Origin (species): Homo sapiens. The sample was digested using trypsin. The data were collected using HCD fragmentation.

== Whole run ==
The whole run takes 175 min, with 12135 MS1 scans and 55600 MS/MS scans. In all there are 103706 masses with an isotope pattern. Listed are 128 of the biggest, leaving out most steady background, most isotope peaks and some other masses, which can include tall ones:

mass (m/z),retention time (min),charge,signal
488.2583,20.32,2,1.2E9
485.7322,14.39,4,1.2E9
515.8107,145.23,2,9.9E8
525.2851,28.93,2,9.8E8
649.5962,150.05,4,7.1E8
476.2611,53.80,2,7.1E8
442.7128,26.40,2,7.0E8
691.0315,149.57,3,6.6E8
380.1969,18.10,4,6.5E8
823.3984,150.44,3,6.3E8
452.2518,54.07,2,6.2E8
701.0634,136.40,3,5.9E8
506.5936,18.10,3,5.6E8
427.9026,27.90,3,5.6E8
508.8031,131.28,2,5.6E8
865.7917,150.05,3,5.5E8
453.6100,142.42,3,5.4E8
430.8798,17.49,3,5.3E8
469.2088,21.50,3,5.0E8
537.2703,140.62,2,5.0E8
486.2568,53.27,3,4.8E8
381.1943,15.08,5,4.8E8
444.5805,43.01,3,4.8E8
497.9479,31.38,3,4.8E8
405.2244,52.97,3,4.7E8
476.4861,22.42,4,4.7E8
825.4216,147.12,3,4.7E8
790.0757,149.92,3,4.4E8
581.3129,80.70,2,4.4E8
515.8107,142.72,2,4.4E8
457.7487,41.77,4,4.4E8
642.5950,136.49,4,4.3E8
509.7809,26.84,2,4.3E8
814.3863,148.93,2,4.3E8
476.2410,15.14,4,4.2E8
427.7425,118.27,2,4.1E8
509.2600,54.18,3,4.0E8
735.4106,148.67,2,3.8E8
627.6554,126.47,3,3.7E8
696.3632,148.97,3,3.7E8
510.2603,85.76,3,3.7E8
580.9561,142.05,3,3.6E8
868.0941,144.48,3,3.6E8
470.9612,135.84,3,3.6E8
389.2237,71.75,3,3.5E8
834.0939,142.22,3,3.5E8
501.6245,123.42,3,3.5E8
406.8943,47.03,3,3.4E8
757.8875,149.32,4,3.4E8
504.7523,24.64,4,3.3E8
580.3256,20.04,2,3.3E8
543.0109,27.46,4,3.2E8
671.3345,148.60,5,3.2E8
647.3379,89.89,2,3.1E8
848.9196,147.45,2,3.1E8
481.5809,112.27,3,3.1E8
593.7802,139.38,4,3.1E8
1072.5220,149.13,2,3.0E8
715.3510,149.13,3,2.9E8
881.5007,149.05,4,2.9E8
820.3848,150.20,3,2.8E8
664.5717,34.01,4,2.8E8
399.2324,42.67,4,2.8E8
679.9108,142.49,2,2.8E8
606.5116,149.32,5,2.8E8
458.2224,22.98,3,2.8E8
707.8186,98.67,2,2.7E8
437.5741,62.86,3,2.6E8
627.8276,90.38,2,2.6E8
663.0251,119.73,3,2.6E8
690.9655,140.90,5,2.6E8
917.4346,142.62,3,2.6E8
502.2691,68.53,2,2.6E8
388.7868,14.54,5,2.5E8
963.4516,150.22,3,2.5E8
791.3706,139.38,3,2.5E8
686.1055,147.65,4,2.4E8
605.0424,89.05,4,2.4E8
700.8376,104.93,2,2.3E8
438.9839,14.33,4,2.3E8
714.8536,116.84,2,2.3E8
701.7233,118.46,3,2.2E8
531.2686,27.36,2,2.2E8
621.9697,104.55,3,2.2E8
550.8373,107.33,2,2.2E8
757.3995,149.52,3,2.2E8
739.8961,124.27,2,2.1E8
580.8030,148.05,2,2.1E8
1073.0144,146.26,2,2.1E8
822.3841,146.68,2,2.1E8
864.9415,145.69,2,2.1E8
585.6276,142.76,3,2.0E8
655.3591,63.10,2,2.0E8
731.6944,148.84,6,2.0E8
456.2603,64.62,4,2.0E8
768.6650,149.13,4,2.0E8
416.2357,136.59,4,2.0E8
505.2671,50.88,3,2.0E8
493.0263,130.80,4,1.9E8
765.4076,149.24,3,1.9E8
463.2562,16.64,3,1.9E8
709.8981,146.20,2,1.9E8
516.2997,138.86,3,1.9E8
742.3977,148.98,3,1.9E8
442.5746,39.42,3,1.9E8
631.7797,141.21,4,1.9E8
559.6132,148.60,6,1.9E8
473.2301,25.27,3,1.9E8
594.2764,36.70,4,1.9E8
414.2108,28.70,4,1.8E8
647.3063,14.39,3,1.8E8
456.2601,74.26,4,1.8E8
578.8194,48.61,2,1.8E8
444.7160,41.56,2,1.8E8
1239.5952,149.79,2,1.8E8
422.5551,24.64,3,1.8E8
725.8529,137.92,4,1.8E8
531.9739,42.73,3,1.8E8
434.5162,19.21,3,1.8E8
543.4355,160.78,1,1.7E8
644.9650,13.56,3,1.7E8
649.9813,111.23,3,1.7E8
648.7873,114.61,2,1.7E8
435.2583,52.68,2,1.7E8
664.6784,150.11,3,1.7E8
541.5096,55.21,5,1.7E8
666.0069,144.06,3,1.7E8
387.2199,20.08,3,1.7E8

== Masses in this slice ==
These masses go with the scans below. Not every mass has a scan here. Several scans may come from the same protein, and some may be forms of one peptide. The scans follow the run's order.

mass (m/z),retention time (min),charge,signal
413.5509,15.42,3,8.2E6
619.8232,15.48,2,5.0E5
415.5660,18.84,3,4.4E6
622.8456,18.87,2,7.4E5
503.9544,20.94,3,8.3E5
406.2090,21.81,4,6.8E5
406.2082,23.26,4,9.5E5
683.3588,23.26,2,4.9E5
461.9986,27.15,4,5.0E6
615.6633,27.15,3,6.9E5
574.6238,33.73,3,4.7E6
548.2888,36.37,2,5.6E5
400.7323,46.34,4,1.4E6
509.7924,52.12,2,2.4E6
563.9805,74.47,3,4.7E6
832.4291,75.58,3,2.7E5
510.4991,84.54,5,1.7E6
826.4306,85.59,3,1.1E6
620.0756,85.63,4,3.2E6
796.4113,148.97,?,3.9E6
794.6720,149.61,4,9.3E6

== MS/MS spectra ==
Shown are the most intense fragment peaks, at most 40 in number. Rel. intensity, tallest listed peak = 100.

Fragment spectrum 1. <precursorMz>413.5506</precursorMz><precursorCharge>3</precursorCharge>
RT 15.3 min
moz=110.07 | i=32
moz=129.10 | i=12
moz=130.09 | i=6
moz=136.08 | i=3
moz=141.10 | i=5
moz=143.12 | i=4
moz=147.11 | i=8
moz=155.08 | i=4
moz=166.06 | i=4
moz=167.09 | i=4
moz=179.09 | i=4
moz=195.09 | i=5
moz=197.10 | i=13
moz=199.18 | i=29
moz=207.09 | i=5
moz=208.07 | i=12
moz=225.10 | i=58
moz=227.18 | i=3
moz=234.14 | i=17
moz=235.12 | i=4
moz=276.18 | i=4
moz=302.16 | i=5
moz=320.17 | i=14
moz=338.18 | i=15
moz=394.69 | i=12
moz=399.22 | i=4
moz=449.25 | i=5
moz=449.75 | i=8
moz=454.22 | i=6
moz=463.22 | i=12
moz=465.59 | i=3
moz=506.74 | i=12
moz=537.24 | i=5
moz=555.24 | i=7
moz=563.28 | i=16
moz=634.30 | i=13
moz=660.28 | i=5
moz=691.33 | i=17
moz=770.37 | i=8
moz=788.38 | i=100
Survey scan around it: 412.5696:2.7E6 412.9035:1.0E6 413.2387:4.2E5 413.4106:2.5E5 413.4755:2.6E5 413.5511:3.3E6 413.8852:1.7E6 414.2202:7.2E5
Peptide: IISHPGPSSESK, secure, 99%
Protein: Protein piccolo (PCLO, Q9Y6V0)
Peaks accounted for:
ion	m/z
y1	147.11
y2	234.14
y6	634.30
y7	691.33
y8	788.38
y8^2+	394.69
y9^2+	463.22
y10^2+	506.74
y11^2+	563.28
b2	227.18
y1-H2O	129.10
y1-NH3	130.09
y8-H2O	770.37
y9-H2O^2+	454.22
a2	199.18
internal PG	155.08
internal SH-CO	197.10
internal SH-H2O	207.09
internal SH	225.10
internal HP	235.12
internal ISH-H2O	320.17
internal ISH	338.18
internal PGPSSE	555.24
immonium H	110.07

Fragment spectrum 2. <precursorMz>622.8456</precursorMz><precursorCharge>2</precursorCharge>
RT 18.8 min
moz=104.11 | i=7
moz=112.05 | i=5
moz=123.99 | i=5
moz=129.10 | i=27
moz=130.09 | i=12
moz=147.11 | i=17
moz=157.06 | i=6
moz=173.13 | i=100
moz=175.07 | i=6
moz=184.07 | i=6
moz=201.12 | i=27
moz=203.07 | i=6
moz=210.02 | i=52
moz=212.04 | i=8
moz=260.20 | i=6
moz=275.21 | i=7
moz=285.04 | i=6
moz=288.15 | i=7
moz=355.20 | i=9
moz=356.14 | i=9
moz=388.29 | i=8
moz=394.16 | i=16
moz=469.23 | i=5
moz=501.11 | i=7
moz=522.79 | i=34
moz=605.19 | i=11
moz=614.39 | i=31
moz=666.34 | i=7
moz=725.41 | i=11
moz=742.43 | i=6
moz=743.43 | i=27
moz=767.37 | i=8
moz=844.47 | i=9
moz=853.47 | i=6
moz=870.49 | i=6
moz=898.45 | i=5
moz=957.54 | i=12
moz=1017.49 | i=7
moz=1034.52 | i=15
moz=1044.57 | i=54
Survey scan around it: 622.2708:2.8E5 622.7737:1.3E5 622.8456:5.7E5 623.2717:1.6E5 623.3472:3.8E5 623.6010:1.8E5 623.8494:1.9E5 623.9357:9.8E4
Peptide: SISSQQPEKIK, secure, 99%
Protein: Protein piccolo (PCLO, Q9Y6V0)
Peaks accounted for:
ion	m/z
y1	147.11
y2	260.20
y3	388.29
y5	614.39
y8	957.54
y9	1044.57
y9^2+	522.79
b2	201.12
b3	288.15
y1-H2O	129.10
y1-NH3	130.09
y6-NH3	725.41
y7-NH3	853.47
a2	173.13
internal SS-H2O	157.06
internal SS	175.07
internal PEK	355.20

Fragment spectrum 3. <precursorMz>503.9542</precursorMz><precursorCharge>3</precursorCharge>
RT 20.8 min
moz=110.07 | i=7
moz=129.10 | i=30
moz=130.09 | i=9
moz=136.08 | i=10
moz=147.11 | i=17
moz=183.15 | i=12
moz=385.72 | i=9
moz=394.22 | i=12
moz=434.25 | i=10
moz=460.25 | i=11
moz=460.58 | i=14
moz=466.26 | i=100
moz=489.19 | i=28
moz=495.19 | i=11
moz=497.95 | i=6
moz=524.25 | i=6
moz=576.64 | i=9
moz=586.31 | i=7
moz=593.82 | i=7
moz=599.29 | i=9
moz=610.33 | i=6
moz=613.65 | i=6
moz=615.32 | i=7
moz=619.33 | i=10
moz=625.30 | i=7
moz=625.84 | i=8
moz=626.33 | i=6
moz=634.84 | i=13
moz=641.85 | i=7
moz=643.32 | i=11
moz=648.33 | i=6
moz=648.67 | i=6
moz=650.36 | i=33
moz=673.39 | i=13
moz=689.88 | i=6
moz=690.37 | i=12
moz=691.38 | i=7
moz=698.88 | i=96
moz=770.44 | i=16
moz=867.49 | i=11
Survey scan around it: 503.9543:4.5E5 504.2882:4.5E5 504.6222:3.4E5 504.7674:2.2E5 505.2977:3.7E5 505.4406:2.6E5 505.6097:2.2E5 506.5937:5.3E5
Peptide: LPLQRDASRPQTK, probable, 90%
Protein: Protein piccolo (PCLO, Q9Y6V0)
Peaks accounted for:
ion	m/z
y1	147.11
y7^2+	394.22
y10^2+	593.82
y11^2+	650.36
y12^2+	698.88
y12^3+	466.26
y1-H2O	129.10
y1-NH3	130.09
y11-NH3^2+	641.85
y12-H2O^2+	689.88
y12-NH3^2+	690.37
a2	183.15
p-H2O^3+	497.95
internal PLQRD	610.33

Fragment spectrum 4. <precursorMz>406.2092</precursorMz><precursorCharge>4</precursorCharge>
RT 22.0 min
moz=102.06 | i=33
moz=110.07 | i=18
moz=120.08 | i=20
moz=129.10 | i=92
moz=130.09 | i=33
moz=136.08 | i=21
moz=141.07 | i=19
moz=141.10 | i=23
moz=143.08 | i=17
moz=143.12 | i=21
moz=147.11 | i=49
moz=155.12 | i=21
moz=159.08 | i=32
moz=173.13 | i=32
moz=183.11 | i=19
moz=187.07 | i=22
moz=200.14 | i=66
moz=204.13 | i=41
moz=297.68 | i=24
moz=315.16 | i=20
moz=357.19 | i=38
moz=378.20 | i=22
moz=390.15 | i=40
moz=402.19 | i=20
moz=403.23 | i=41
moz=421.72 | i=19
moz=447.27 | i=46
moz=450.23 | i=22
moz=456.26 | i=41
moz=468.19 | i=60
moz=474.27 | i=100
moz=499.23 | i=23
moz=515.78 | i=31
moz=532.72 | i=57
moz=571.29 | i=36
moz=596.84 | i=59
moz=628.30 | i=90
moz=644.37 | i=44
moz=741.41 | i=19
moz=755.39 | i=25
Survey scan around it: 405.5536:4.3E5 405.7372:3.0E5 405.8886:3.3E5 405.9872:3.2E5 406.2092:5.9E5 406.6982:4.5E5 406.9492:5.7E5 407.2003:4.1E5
Peptide: GSVPPAAAESPSMHRK, uncertain, 60%
Protein: Protein piccolo (PCLO, Q9Y6V0), if the peptide is right
Peaks accounted for:
ion	m/z
y1	147.11
y6	755.39
y6^2+	378.20
y7^2+	421.72
y1-H2O	129.10
y1-NH3	130.09
immonium E	102.06
immonium H	110.07

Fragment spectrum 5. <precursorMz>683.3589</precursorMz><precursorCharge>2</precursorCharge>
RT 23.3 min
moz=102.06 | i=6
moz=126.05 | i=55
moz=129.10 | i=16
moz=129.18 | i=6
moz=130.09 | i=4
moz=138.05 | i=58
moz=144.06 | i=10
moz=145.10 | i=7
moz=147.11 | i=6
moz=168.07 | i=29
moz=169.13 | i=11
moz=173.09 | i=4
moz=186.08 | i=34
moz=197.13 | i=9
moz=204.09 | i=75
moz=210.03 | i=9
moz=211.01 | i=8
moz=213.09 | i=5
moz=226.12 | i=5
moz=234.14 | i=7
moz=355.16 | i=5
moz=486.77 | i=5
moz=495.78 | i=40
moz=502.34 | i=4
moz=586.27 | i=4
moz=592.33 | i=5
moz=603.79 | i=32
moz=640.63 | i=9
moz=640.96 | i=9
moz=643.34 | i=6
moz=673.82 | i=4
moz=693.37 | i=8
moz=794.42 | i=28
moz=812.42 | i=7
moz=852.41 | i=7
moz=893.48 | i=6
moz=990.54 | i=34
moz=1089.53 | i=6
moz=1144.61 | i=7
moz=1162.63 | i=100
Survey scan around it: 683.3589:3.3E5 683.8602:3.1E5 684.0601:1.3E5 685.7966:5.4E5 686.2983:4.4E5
Peptide: TAPVTTTSAVSK with O-linked sugar of composition HexNAc1 (+203.079 Da); the site is not settled, probable, 90%
Protein: Protein piccolo (PCLO, Q9Y6V0)
Peaks accounted for:
ion	m/z
y1	147.11
y2	234.14
y6	592.33
y7	693.37
y8	794.42
y10	990.54
y10^2+	495.78
b2	173.09
y1-H2O	129.10
y1-NH3	130.09
y10-H2O^2+	486.77
b9-H2O	812.42
a2	145.10
ox HexNAc fragment	138.05
ox HexNAc fragment	144.06
ox HexNAc-2H2O	168.07
ox HexNAc-H2O	186.08
ox HexNAc	204.09
Y0	1162.63
internal PV-CO	169.13
internal PV	197.13

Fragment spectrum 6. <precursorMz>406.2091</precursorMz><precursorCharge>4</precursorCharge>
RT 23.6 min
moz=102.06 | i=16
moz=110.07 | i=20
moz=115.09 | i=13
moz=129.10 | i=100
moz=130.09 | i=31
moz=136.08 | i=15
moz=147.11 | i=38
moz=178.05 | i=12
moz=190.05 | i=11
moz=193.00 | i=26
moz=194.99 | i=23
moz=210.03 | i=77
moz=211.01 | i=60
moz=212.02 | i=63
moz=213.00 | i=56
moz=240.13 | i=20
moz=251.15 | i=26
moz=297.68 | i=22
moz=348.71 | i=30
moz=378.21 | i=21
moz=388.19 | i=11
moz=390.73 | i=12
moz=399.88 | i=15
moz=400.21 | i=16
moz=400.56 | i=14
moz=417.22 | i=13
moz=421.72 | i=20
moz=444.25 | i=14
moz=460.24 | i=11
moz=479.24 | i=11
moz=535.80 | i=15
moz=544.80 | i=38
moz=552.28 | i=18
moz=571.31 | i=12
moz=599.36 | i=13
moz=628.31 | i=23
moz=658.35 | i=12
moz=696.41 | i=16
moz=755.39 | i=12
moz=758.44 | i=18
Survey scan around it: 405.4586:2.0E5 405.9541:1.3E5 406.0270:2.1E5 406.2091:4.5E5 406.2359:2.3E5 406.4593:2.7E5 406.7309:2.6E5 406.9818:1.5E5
Peptide: GSVPPAAAESPSMHRK, probable, 90%
Protein: Protein piccolo (PCLO, Q9Y6V0)
Peaks accounted for:
ion	m/z
y1	147.11
y4	571.31
y5	658.35
y6	755.39
y6^2+	378.21
y7^2+	421.72
y13^3+	460.24
y1-H2O	129.10
y1-NH3	130.09
immonium E	102.06
immonium H	110.07

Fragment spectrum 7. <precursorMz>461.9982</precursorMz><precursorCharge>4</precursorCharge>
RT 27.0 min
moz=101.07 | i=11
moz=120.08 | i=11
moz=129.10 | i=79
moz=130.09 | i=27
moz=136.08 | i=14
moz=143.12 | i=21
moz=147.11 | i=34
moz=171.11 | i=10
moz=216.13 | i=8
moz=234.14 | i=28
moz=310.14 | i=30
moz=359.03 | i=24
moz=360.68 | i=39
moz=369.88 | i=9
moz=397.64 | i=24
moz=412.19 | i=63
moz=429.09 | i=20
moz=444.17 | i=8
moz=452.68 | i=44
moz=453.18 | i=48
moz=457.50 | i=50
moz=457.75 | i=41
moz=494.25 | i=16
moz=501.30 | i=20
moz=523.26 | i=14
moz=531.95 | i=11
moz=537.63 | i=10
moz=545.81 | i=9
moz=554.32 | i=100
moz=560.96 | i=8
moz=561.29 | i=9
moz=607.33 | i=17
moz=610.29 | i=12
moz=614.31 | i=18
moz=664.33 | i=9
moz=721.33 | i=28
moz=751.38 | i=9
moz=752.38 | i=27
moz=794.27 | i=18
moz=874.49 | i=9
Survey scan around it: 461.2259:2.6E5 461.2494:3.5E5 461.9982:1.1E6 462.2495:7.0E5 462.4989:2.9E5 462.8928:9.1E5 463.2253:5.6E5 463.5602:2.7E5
Peptide: QSGRPPDPGRPAQPGLSK, uncertain, 60%
Protein: Protein piccolo (PCLO, Q9Y6V0), if the peptide is right
Peaks accounted for:
ion	m/z
y1	147.11
y2	234.14
y5	501.30
y11^2+	554.32
y11^3+	369.88
y1-H2O	129.10
y1-NH3	130.09
y2-H2O	216.13
y11-NH3^2+	545.81
b4-NH3	412.19
b7-NH3	721.33
b7-H2O^2+	360.68
b13-NH3^2+	664.33
a1	101.07
p-H2O^4+	457.50
p-NH3^4+	457.75
internal GL-CO	143.12
internal GL	171.11
internal PPD	310.14
internal PDPGR	523.26
internal PGRPAQ	607.33

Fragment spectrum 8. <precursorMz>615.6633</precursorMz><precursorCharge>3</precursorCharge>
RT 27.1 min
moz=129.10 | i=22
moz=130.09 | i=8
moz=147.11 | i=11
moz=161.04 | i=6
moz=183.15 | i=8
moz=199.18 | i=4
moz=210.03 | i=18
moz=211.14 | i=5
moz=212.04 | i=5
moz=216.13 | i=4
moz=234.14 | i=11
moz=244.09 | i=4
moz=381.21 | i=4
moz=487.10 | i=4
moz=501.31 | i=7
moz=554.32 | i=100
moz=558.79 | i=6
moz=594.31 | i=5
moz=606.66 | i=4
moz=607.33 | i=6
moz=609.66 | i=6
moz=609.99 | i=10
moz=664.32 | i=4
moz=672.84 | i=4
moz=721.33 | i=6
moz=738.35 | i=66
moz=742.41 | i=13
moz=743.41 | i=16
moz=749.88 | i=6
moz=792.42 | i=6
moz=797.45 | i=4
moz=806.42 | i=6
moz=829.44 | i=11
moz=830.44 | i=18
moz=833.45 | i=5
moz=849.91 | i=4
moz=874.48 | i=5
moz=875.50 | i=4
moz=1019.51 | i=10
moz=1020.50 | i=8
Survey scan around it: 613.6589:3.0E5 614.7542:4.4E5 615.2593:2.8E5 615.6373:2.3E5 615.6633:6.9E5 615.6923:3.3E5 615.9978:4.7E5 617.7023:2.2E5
Peptide: QSGRPPDPGRPAQPGLSK, probable, 90%
Protein: Protein piccolo (PCLO, Q9Y6V0)
Peaks accounted for:
ion	m/z
y1	147.11
y2	234.14
y5	501.31
y8	797.45
y11^2+	554.32
b7	738.35
b13^2+	672.84
b15^2+	749.88
b16^2+	806.42
y1-H2O	129.10
y1-NH3	130.09
y2-H2O	216.13
b7-NH3	721.33
b13-NH3^2+	664.32
p-H2O^3+	609.66
p-NH3^3+	609.99
internal PGRPAQ	607.33

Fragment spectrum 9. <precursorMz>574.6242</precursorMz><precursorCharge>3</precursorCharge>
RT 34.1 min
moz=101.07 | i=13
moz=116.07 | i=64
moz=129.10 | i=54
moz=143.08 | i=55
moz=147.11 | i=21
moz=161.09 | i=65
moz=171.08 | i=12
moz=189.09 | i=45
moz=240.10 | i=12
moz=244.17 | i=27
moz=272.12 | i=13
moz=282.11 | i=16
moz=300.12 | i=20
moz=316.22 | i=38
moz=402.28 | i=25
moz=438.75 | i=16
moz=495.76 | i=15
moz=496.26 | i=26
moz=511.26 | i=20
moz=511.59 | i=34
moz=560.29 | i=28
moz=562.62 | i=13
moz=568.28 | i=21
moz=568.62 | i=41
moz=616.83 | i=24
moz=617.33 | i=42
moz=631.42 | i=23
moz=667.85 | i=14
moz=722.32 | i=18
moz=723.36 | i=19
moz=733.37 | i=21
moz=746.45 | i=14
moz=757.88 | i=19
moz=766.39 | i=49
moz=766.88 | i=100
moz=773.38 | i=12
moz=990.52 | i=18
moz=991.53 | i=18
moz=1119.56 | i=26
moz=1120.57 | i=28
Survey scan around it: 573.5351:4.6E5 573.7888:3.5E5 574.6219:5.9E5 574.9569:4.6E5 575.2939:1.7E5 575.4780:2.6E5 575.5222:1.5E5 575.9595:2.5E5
Peptide: QQGPGRDPLQQDGTPK, probable, 90%
Protein: Protein piccolo (PCLO, Q9Y6V0)
Peaks accounted for:
ion	m/z
y1	147.11
y2	244.17
y7	773.38
y14^2+	733.37
y1-H2O	129.10
b2-NH3	240.10
b7-NH3	722.32
a1	101.07
p-H2O^3+	568.62

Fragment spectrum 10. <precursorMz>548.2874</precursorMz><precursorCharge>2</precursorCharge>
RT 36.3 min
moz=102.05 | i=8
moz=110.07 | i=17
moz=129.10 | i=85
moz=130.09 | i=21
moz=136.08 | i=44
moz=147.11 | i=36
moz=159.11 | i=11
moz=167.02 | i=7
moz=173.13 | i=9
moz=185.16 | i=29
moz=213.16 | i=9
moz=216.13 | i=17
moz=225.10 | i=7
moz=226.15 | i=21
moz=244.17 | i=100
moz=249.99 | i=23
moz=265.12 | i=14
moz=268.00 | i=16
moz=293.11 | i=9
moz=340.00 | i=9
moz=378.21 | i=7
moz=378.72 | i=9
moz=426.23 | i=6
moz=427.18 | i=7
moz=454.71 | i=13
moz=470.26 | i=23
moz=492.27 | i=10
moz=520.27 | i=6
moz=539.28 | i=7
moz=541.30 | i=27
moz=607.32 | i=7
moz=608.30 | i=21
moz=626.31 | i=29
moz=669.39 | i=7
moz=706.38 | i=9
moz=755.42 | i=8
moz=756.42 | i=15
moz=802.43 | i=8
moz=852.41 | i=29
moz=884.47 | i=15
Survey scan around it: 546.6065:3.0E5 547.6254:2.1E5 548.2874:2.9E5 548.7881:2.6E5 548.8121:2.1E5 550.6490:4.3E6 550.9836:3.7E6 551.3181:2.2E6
Peptide: (-17.03)-QDLSKAPEPK, secure, 99%
Protein: Protein piccolo (PCLO, Q9Y6V0)
Peaks accounted for:
ion	m/z
y1	147.11
y2	244.17
y4	470.26
y5	541.30
y6	669.39
y7	756.42
y7^2+	378.72
b4	427.18
b6	626.31
b8	852.41
y1-H2O	129.10
y1-NH3	130.09
y2-H2O	226.15
b6-H2O	608.30
p-H2O^2+	539.28
internal SK	216.13
internal KAPE	426.23
immonium E	102.05

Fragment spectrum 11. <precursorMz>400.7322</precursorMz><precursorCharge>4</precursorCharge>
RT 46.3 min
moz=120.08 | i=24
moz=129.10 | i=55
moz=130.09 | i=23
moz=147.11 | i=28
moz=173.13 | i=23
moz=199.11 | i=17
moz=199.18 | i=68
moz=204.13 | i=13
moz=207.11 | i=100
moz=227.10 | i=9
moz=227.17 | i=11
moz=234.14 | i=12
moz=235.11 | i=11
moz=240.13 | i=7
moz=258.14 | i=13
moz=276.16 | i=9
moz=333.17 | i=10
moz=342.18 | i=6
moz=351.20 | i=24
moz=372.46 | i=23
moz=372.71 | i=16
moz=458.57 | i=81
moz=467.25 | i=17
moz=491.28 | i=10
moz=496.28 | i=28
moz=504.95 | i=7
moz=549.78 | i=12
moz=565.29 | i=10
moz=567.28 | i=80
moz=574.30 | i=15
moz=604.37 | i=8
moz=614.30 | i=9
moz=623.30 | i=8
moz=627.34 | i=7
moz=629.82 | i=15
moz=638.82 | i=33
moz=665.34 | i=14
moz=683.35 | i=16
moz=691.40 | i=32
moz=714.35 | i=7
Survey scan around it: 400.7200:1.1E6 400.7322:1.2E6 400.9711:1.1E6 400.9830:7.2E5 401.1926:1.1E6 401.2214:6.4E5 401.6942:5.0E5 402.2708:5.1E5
Peptide: LPGRSPSTISLKESK, probable, 90%
Protein: Protein piccolo (PCLO, Q9Y6V0)
Peaks accounted for:
ion	m/z
y1	147.11
y2	234.14
y4	491.28
y5	604.37
y6	691.40
y14^3+	496.28
y14^4+	372.46
y1-H2O	129.10
y1-NH3	130.09
y14^4+ isotope	372.71

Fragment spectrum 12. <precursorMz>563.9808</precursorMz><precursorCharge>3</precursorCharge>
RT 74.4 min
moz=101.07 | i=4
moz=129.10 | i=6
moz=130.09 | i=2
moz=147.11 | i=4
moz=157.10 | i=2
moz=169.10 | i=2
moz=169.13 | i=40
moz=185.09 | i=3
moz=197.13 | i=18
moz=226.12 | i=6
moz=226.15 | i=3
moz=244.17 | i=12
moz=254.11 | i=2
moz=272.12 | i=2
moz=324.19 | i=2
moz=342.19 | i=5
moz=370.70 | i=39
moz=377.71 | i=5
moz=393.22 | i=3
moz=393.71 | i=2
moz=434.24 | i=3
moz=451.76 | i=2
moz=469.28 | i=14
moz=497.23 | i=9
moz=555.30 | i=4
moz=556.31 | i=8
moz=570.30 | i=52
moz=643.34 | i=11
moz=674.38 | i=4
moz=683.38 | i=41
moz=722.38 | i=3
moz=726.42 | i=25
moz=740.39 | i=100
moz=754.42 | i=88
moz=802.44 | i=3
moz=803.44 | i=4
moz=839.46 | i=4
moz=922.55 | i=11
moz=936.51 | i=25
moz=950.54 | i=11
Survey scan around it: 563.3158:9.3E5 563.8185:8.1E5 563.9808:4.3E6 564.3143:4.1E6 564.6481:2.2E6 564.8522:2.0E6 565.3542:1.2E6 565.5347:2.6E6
Peptide: RALGGDLAPVPSSPQPK, secure, 99%
Protein: Protein piccolo (PCLO, Q9Y6V0)
Peaks accounted for:
ion	m/z
y1	147.11
y2	244.17
y4	469.28
y5	556.31
y6	643.34
y7	740.39
y7^2+	370.70
y8	839.46
y9	936.51
b6	570.30
b7	683.38
b7^2+	342.19
b8	754.42
b8^2+	377.71
b10	950.54
y1-H2O	129.10
y1-NH3	130.09
y2-H2O	226.15
y7-H2O	722.38
a8	726.42
a10	922.55
internal PS-CO	157.10
internal AP	169.10
internal PV-CO	169.13
internal PS	185.09
internal PV	197.13
internal PQ	226.12
internal PSS-H2O	254.11
internal PSS	272.12
internal PSSPQ	497.23
immonium Q	101.07

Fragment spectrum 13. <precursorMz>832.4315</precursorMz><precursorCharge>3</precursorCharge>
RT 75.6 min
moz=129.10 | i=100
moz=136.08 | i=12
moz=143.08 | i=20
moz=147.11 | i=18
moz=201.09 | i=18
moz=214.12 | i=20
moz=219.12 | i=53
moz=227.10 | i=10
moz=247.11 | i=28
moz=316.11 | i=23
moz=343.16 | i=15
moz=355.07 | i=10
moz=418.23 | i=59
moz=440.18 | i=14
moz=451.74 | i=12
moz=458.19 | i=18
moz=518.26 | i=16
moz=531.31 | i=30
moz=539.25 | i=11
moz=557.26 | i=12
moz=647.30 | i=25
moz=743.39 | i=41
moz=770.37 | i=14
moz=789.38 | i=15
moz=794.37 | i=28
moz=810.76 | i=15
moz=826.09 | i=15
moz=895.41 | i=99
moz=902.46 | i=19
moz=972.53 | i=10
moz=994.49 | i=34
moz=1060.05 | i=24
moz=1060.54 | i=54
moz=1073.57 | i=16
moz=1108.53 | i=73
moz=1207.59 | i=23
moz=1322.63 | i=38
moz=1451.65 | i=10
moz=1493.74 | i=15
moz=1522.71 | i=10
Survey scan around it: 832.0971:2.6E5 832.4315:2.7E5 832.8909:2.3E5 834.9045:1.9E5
Peptide: M(+15.99)VKPTTDLVSSSSATTKPDIPSSK picked at isotope +2, probable, 90%
Protein: Protein piccolo (PCLO, Q9Y6V0)
Peaks accounted for:
ion	m/z
y1	147.11
y4	418.23
y5	531.31
y7	743.39
y9	972.53
y10	1073.57
y21^2+	1060.05
b2	247.11
b7	789.38
b8	902.46
b8^2+	451.74
y1-H2O	129.10
a2	219.12
p-NH3^3+	826.09
y21^2+ isotope	1060.54

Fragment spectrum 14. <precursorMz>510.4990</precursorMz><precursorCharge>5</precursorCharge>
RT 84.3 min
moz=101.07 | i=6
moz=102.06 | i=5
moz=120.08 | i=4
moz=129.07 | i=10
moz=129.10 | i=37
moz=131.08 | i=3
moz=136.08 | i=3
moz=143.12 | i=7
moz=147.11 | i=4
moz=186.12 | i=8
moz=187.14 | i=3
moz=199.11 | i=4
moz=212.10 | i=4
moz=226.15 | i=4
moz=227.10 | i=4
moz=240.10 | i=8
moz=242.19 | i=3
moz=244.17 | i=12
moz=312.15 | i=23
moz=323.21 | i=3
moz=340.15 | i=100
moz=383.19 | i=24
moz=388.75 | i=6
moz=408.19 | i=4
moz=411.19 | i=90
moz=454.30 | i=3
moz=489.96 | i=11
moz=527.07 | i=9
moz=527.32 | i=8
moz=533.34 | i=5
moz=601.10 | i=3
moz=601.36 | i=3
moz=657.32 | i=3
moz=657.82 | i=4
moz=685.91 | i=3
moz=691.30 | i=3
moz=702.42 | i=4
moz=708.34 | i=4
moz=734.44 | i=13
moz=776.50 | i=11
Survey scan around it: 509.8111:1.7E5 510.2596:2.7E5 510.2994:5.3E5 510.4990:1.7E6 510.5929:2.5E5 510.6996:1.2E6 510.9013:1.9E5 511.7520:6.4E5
Peptide: EQGKPEGIIKPPLQQQPPKPIPK picked at isotope +1, probable, 90%
Protein: Protein piccolo (PCLO, Q9Y6V0)
Peaks accounted for:
ion	m/z
y1	147.11
y2	244.17
y4	454.30
y7	776.50
y7^2+	388.75
y12^2+	685.91
y13^2+	734.44
y13^3+	489.96
y19^3+	702.42
y1-H2O	129.10
y2-H2O	226.15
b2-H2O	240.10
b7-H2O	708.34
a1	102.06
immonium Q	101.07

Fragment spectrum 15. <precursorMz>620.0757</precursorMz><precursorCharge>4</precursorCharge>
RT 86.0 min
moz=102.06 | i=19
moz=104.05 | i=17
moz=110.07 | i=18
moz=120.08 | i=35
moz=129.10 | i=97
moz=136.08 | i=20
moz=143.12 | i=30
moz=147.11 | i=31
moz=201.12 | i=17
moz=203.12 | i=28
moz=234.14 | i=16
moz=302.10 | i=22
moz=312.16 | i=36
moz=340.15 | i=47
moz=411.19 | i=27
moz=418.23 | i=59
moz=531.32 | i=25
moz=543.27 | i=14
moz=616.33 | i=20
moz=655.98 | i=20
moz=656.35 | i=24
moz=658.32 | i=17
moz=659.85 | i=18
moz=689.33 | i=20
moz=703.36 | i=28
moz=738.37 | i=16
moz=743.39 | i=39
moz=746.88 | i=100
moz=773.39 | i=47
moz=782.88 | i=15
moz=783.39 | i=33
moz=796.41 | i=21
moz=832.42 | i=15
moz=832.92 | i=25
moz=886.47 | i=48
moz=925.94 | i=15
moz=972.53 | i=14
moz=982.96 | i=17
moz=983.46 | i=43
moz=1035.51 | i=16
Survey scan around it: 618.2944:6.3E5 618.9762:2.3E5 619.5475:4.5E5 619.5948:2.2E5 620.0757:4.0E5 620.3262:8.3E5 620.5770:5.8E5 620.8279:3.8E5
Peptide: MVKPTTDLVSSSSATTKPDIPSSK, secure, 99%
Protein: Protein piccolo (PCLO, Q9Y6V0)
Peaks accounted for:
ion	m/z
y1	147.11
y2	234.14
y4	418.23
y5	531.32
y7	743.39
y9	972.53
y12^2+	616.33
y13^2+	659.85
y14^2+	703.36
y15^2+	746.88
y16^2+	796.41
b7	773.39
b8	886.47
y1-H2O	129.10
y15-NH3^2+	738.37
a2	203.12
immonium M	104.05

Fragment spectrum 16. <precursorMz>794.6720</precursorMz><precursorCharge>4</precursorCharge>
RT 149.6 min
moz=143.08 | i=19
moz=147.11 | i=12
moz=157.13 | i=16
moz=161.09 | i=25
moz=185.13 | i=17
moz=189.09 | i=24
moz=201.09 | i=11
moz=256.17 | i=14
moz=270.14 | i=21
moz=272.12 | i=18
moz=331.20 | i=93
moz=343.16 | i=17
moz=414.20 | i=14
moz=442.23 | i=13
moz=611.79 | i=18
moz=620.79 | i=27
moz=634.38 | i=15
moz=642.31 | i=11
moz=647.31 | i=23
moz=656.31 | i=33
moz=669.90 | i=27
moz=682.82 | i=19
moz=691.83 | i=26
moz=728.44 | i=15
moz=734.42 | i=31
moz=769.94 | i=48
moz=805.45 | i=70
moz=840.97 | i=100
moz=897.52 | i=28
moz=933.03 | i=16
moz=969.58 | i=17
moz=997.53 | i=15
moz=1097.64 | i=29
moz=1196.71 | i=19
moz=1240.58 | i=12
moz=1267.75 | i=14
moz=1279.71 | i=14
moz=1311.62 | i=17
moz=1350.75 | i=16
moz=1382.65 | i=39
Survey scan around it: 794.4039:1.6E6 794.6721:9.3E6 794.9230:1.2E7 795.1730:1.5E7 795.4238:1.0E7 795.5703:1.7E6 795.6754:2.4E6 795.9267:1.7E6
Peptide: TSVTQTHLEDAGAAIAAAEAAVQQLRIQPSK, secure, 99%
Protein: a variant or close relative of Protein piccolo (PCLO, Q9Y6V0)
Peaks accounted for:
ion	m/z
y1	147.11
y3	331.20
y6	728.44
y8	969.58
y9	1097.64
y10	1196.71
y11	1267.75
y11^2+	634.38
y12^2+	669.90
y13^2+	734.42
y14^2+	769.94
y15^2+	805.45
y16^2+	840.97
y17^2+	897.52
y18^2+	933.03
b2	189.09
b12	1240.58
b12^2+	620.79
b13	1311.62
b13^2+	656.31
b14	1382.65
b14^2+	691.83
y4-NH3	442.23
b3-H2O	270.14
b12-H2O^2+	611.79
b13-H2O^2+	647.31
b14-H2O^2+	682.82
a2	161.09
internal AA	143.08
internal AI-CO	157.13
internal AI	185.13
internal AE	201.09
internal AAI	256.17
internal AAE	272.12
internal AAAE	343.16

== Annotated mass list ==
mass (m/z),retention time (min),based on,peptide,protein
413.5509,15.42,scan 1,IISHPGPSSESK,PCLO
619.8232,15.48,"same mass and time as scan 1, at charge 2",IISHPGPSSESK,PCLO
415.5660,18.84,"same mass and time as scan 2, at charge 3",SISSQQPEKIK,PCLO
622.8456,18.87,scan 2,SISSQQPEKIK,PCLO
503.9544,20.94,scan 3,LPLQRDASRPQTK,PCLO
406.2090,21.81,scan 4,GSVPPAAAESPSMHRK (uncertain),"PCLO, if the peptide is right"
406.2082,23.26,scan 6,GSVPPAAAESPSMHRK,PCLO
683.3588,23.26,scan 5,"TAPVTTTSAVSK plus O-linked sugar of composition HexNAc1 (+203.079 Da), site not determined",PCLO
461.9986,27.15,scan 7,QSGRPPDPGRPAQPGLSK (uncertain),"PCLO, if the peptide is right"
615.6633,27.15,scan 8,QSGRPPDPGRPAQPGLSK,PCLO
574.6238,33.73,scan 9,QQGPGRDPLQQDGTPK,PCLO
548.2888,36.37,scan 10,(-17.03)-QDLSKAPEPK,PCLO
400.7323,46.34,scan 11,LPGRSPSTISLKESK,PCLO
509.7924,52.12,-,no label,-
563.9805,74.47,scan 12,RALGGDLAPVPSSPQPK,PCLO
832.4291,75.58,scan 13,M(+15.99)VKPTTDLVSSSSATTKPDIPSSK picked at isotope +2,PCLO
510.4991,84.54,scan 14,EQGKPEGIIKPPLQQQPPKPIPK picked at isotope +1,PCLO
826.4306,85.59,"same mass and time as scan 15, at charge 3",MVKPTTDLVSSSSATTKPDIPSSK,PCLO
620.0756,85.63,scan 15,MVKPTTDLVSSSSATTKPDIPSSK,PCLO
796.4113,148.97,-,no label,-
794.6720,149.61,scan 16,TSVTQTHLEDAGAAIAAAEAAVQQLRIQPSK,a variant or close relative of PCLO

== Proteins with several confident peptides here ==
- Scans 1, 2, 3, 5, 6, 8, 9, 10, 11, 12, 13, 14, 15 and 16: 13 peptides of Protein piccolo (PCLO, Q9Y6V0) or of its close relatives. Scans 4 and 7 may belong here too.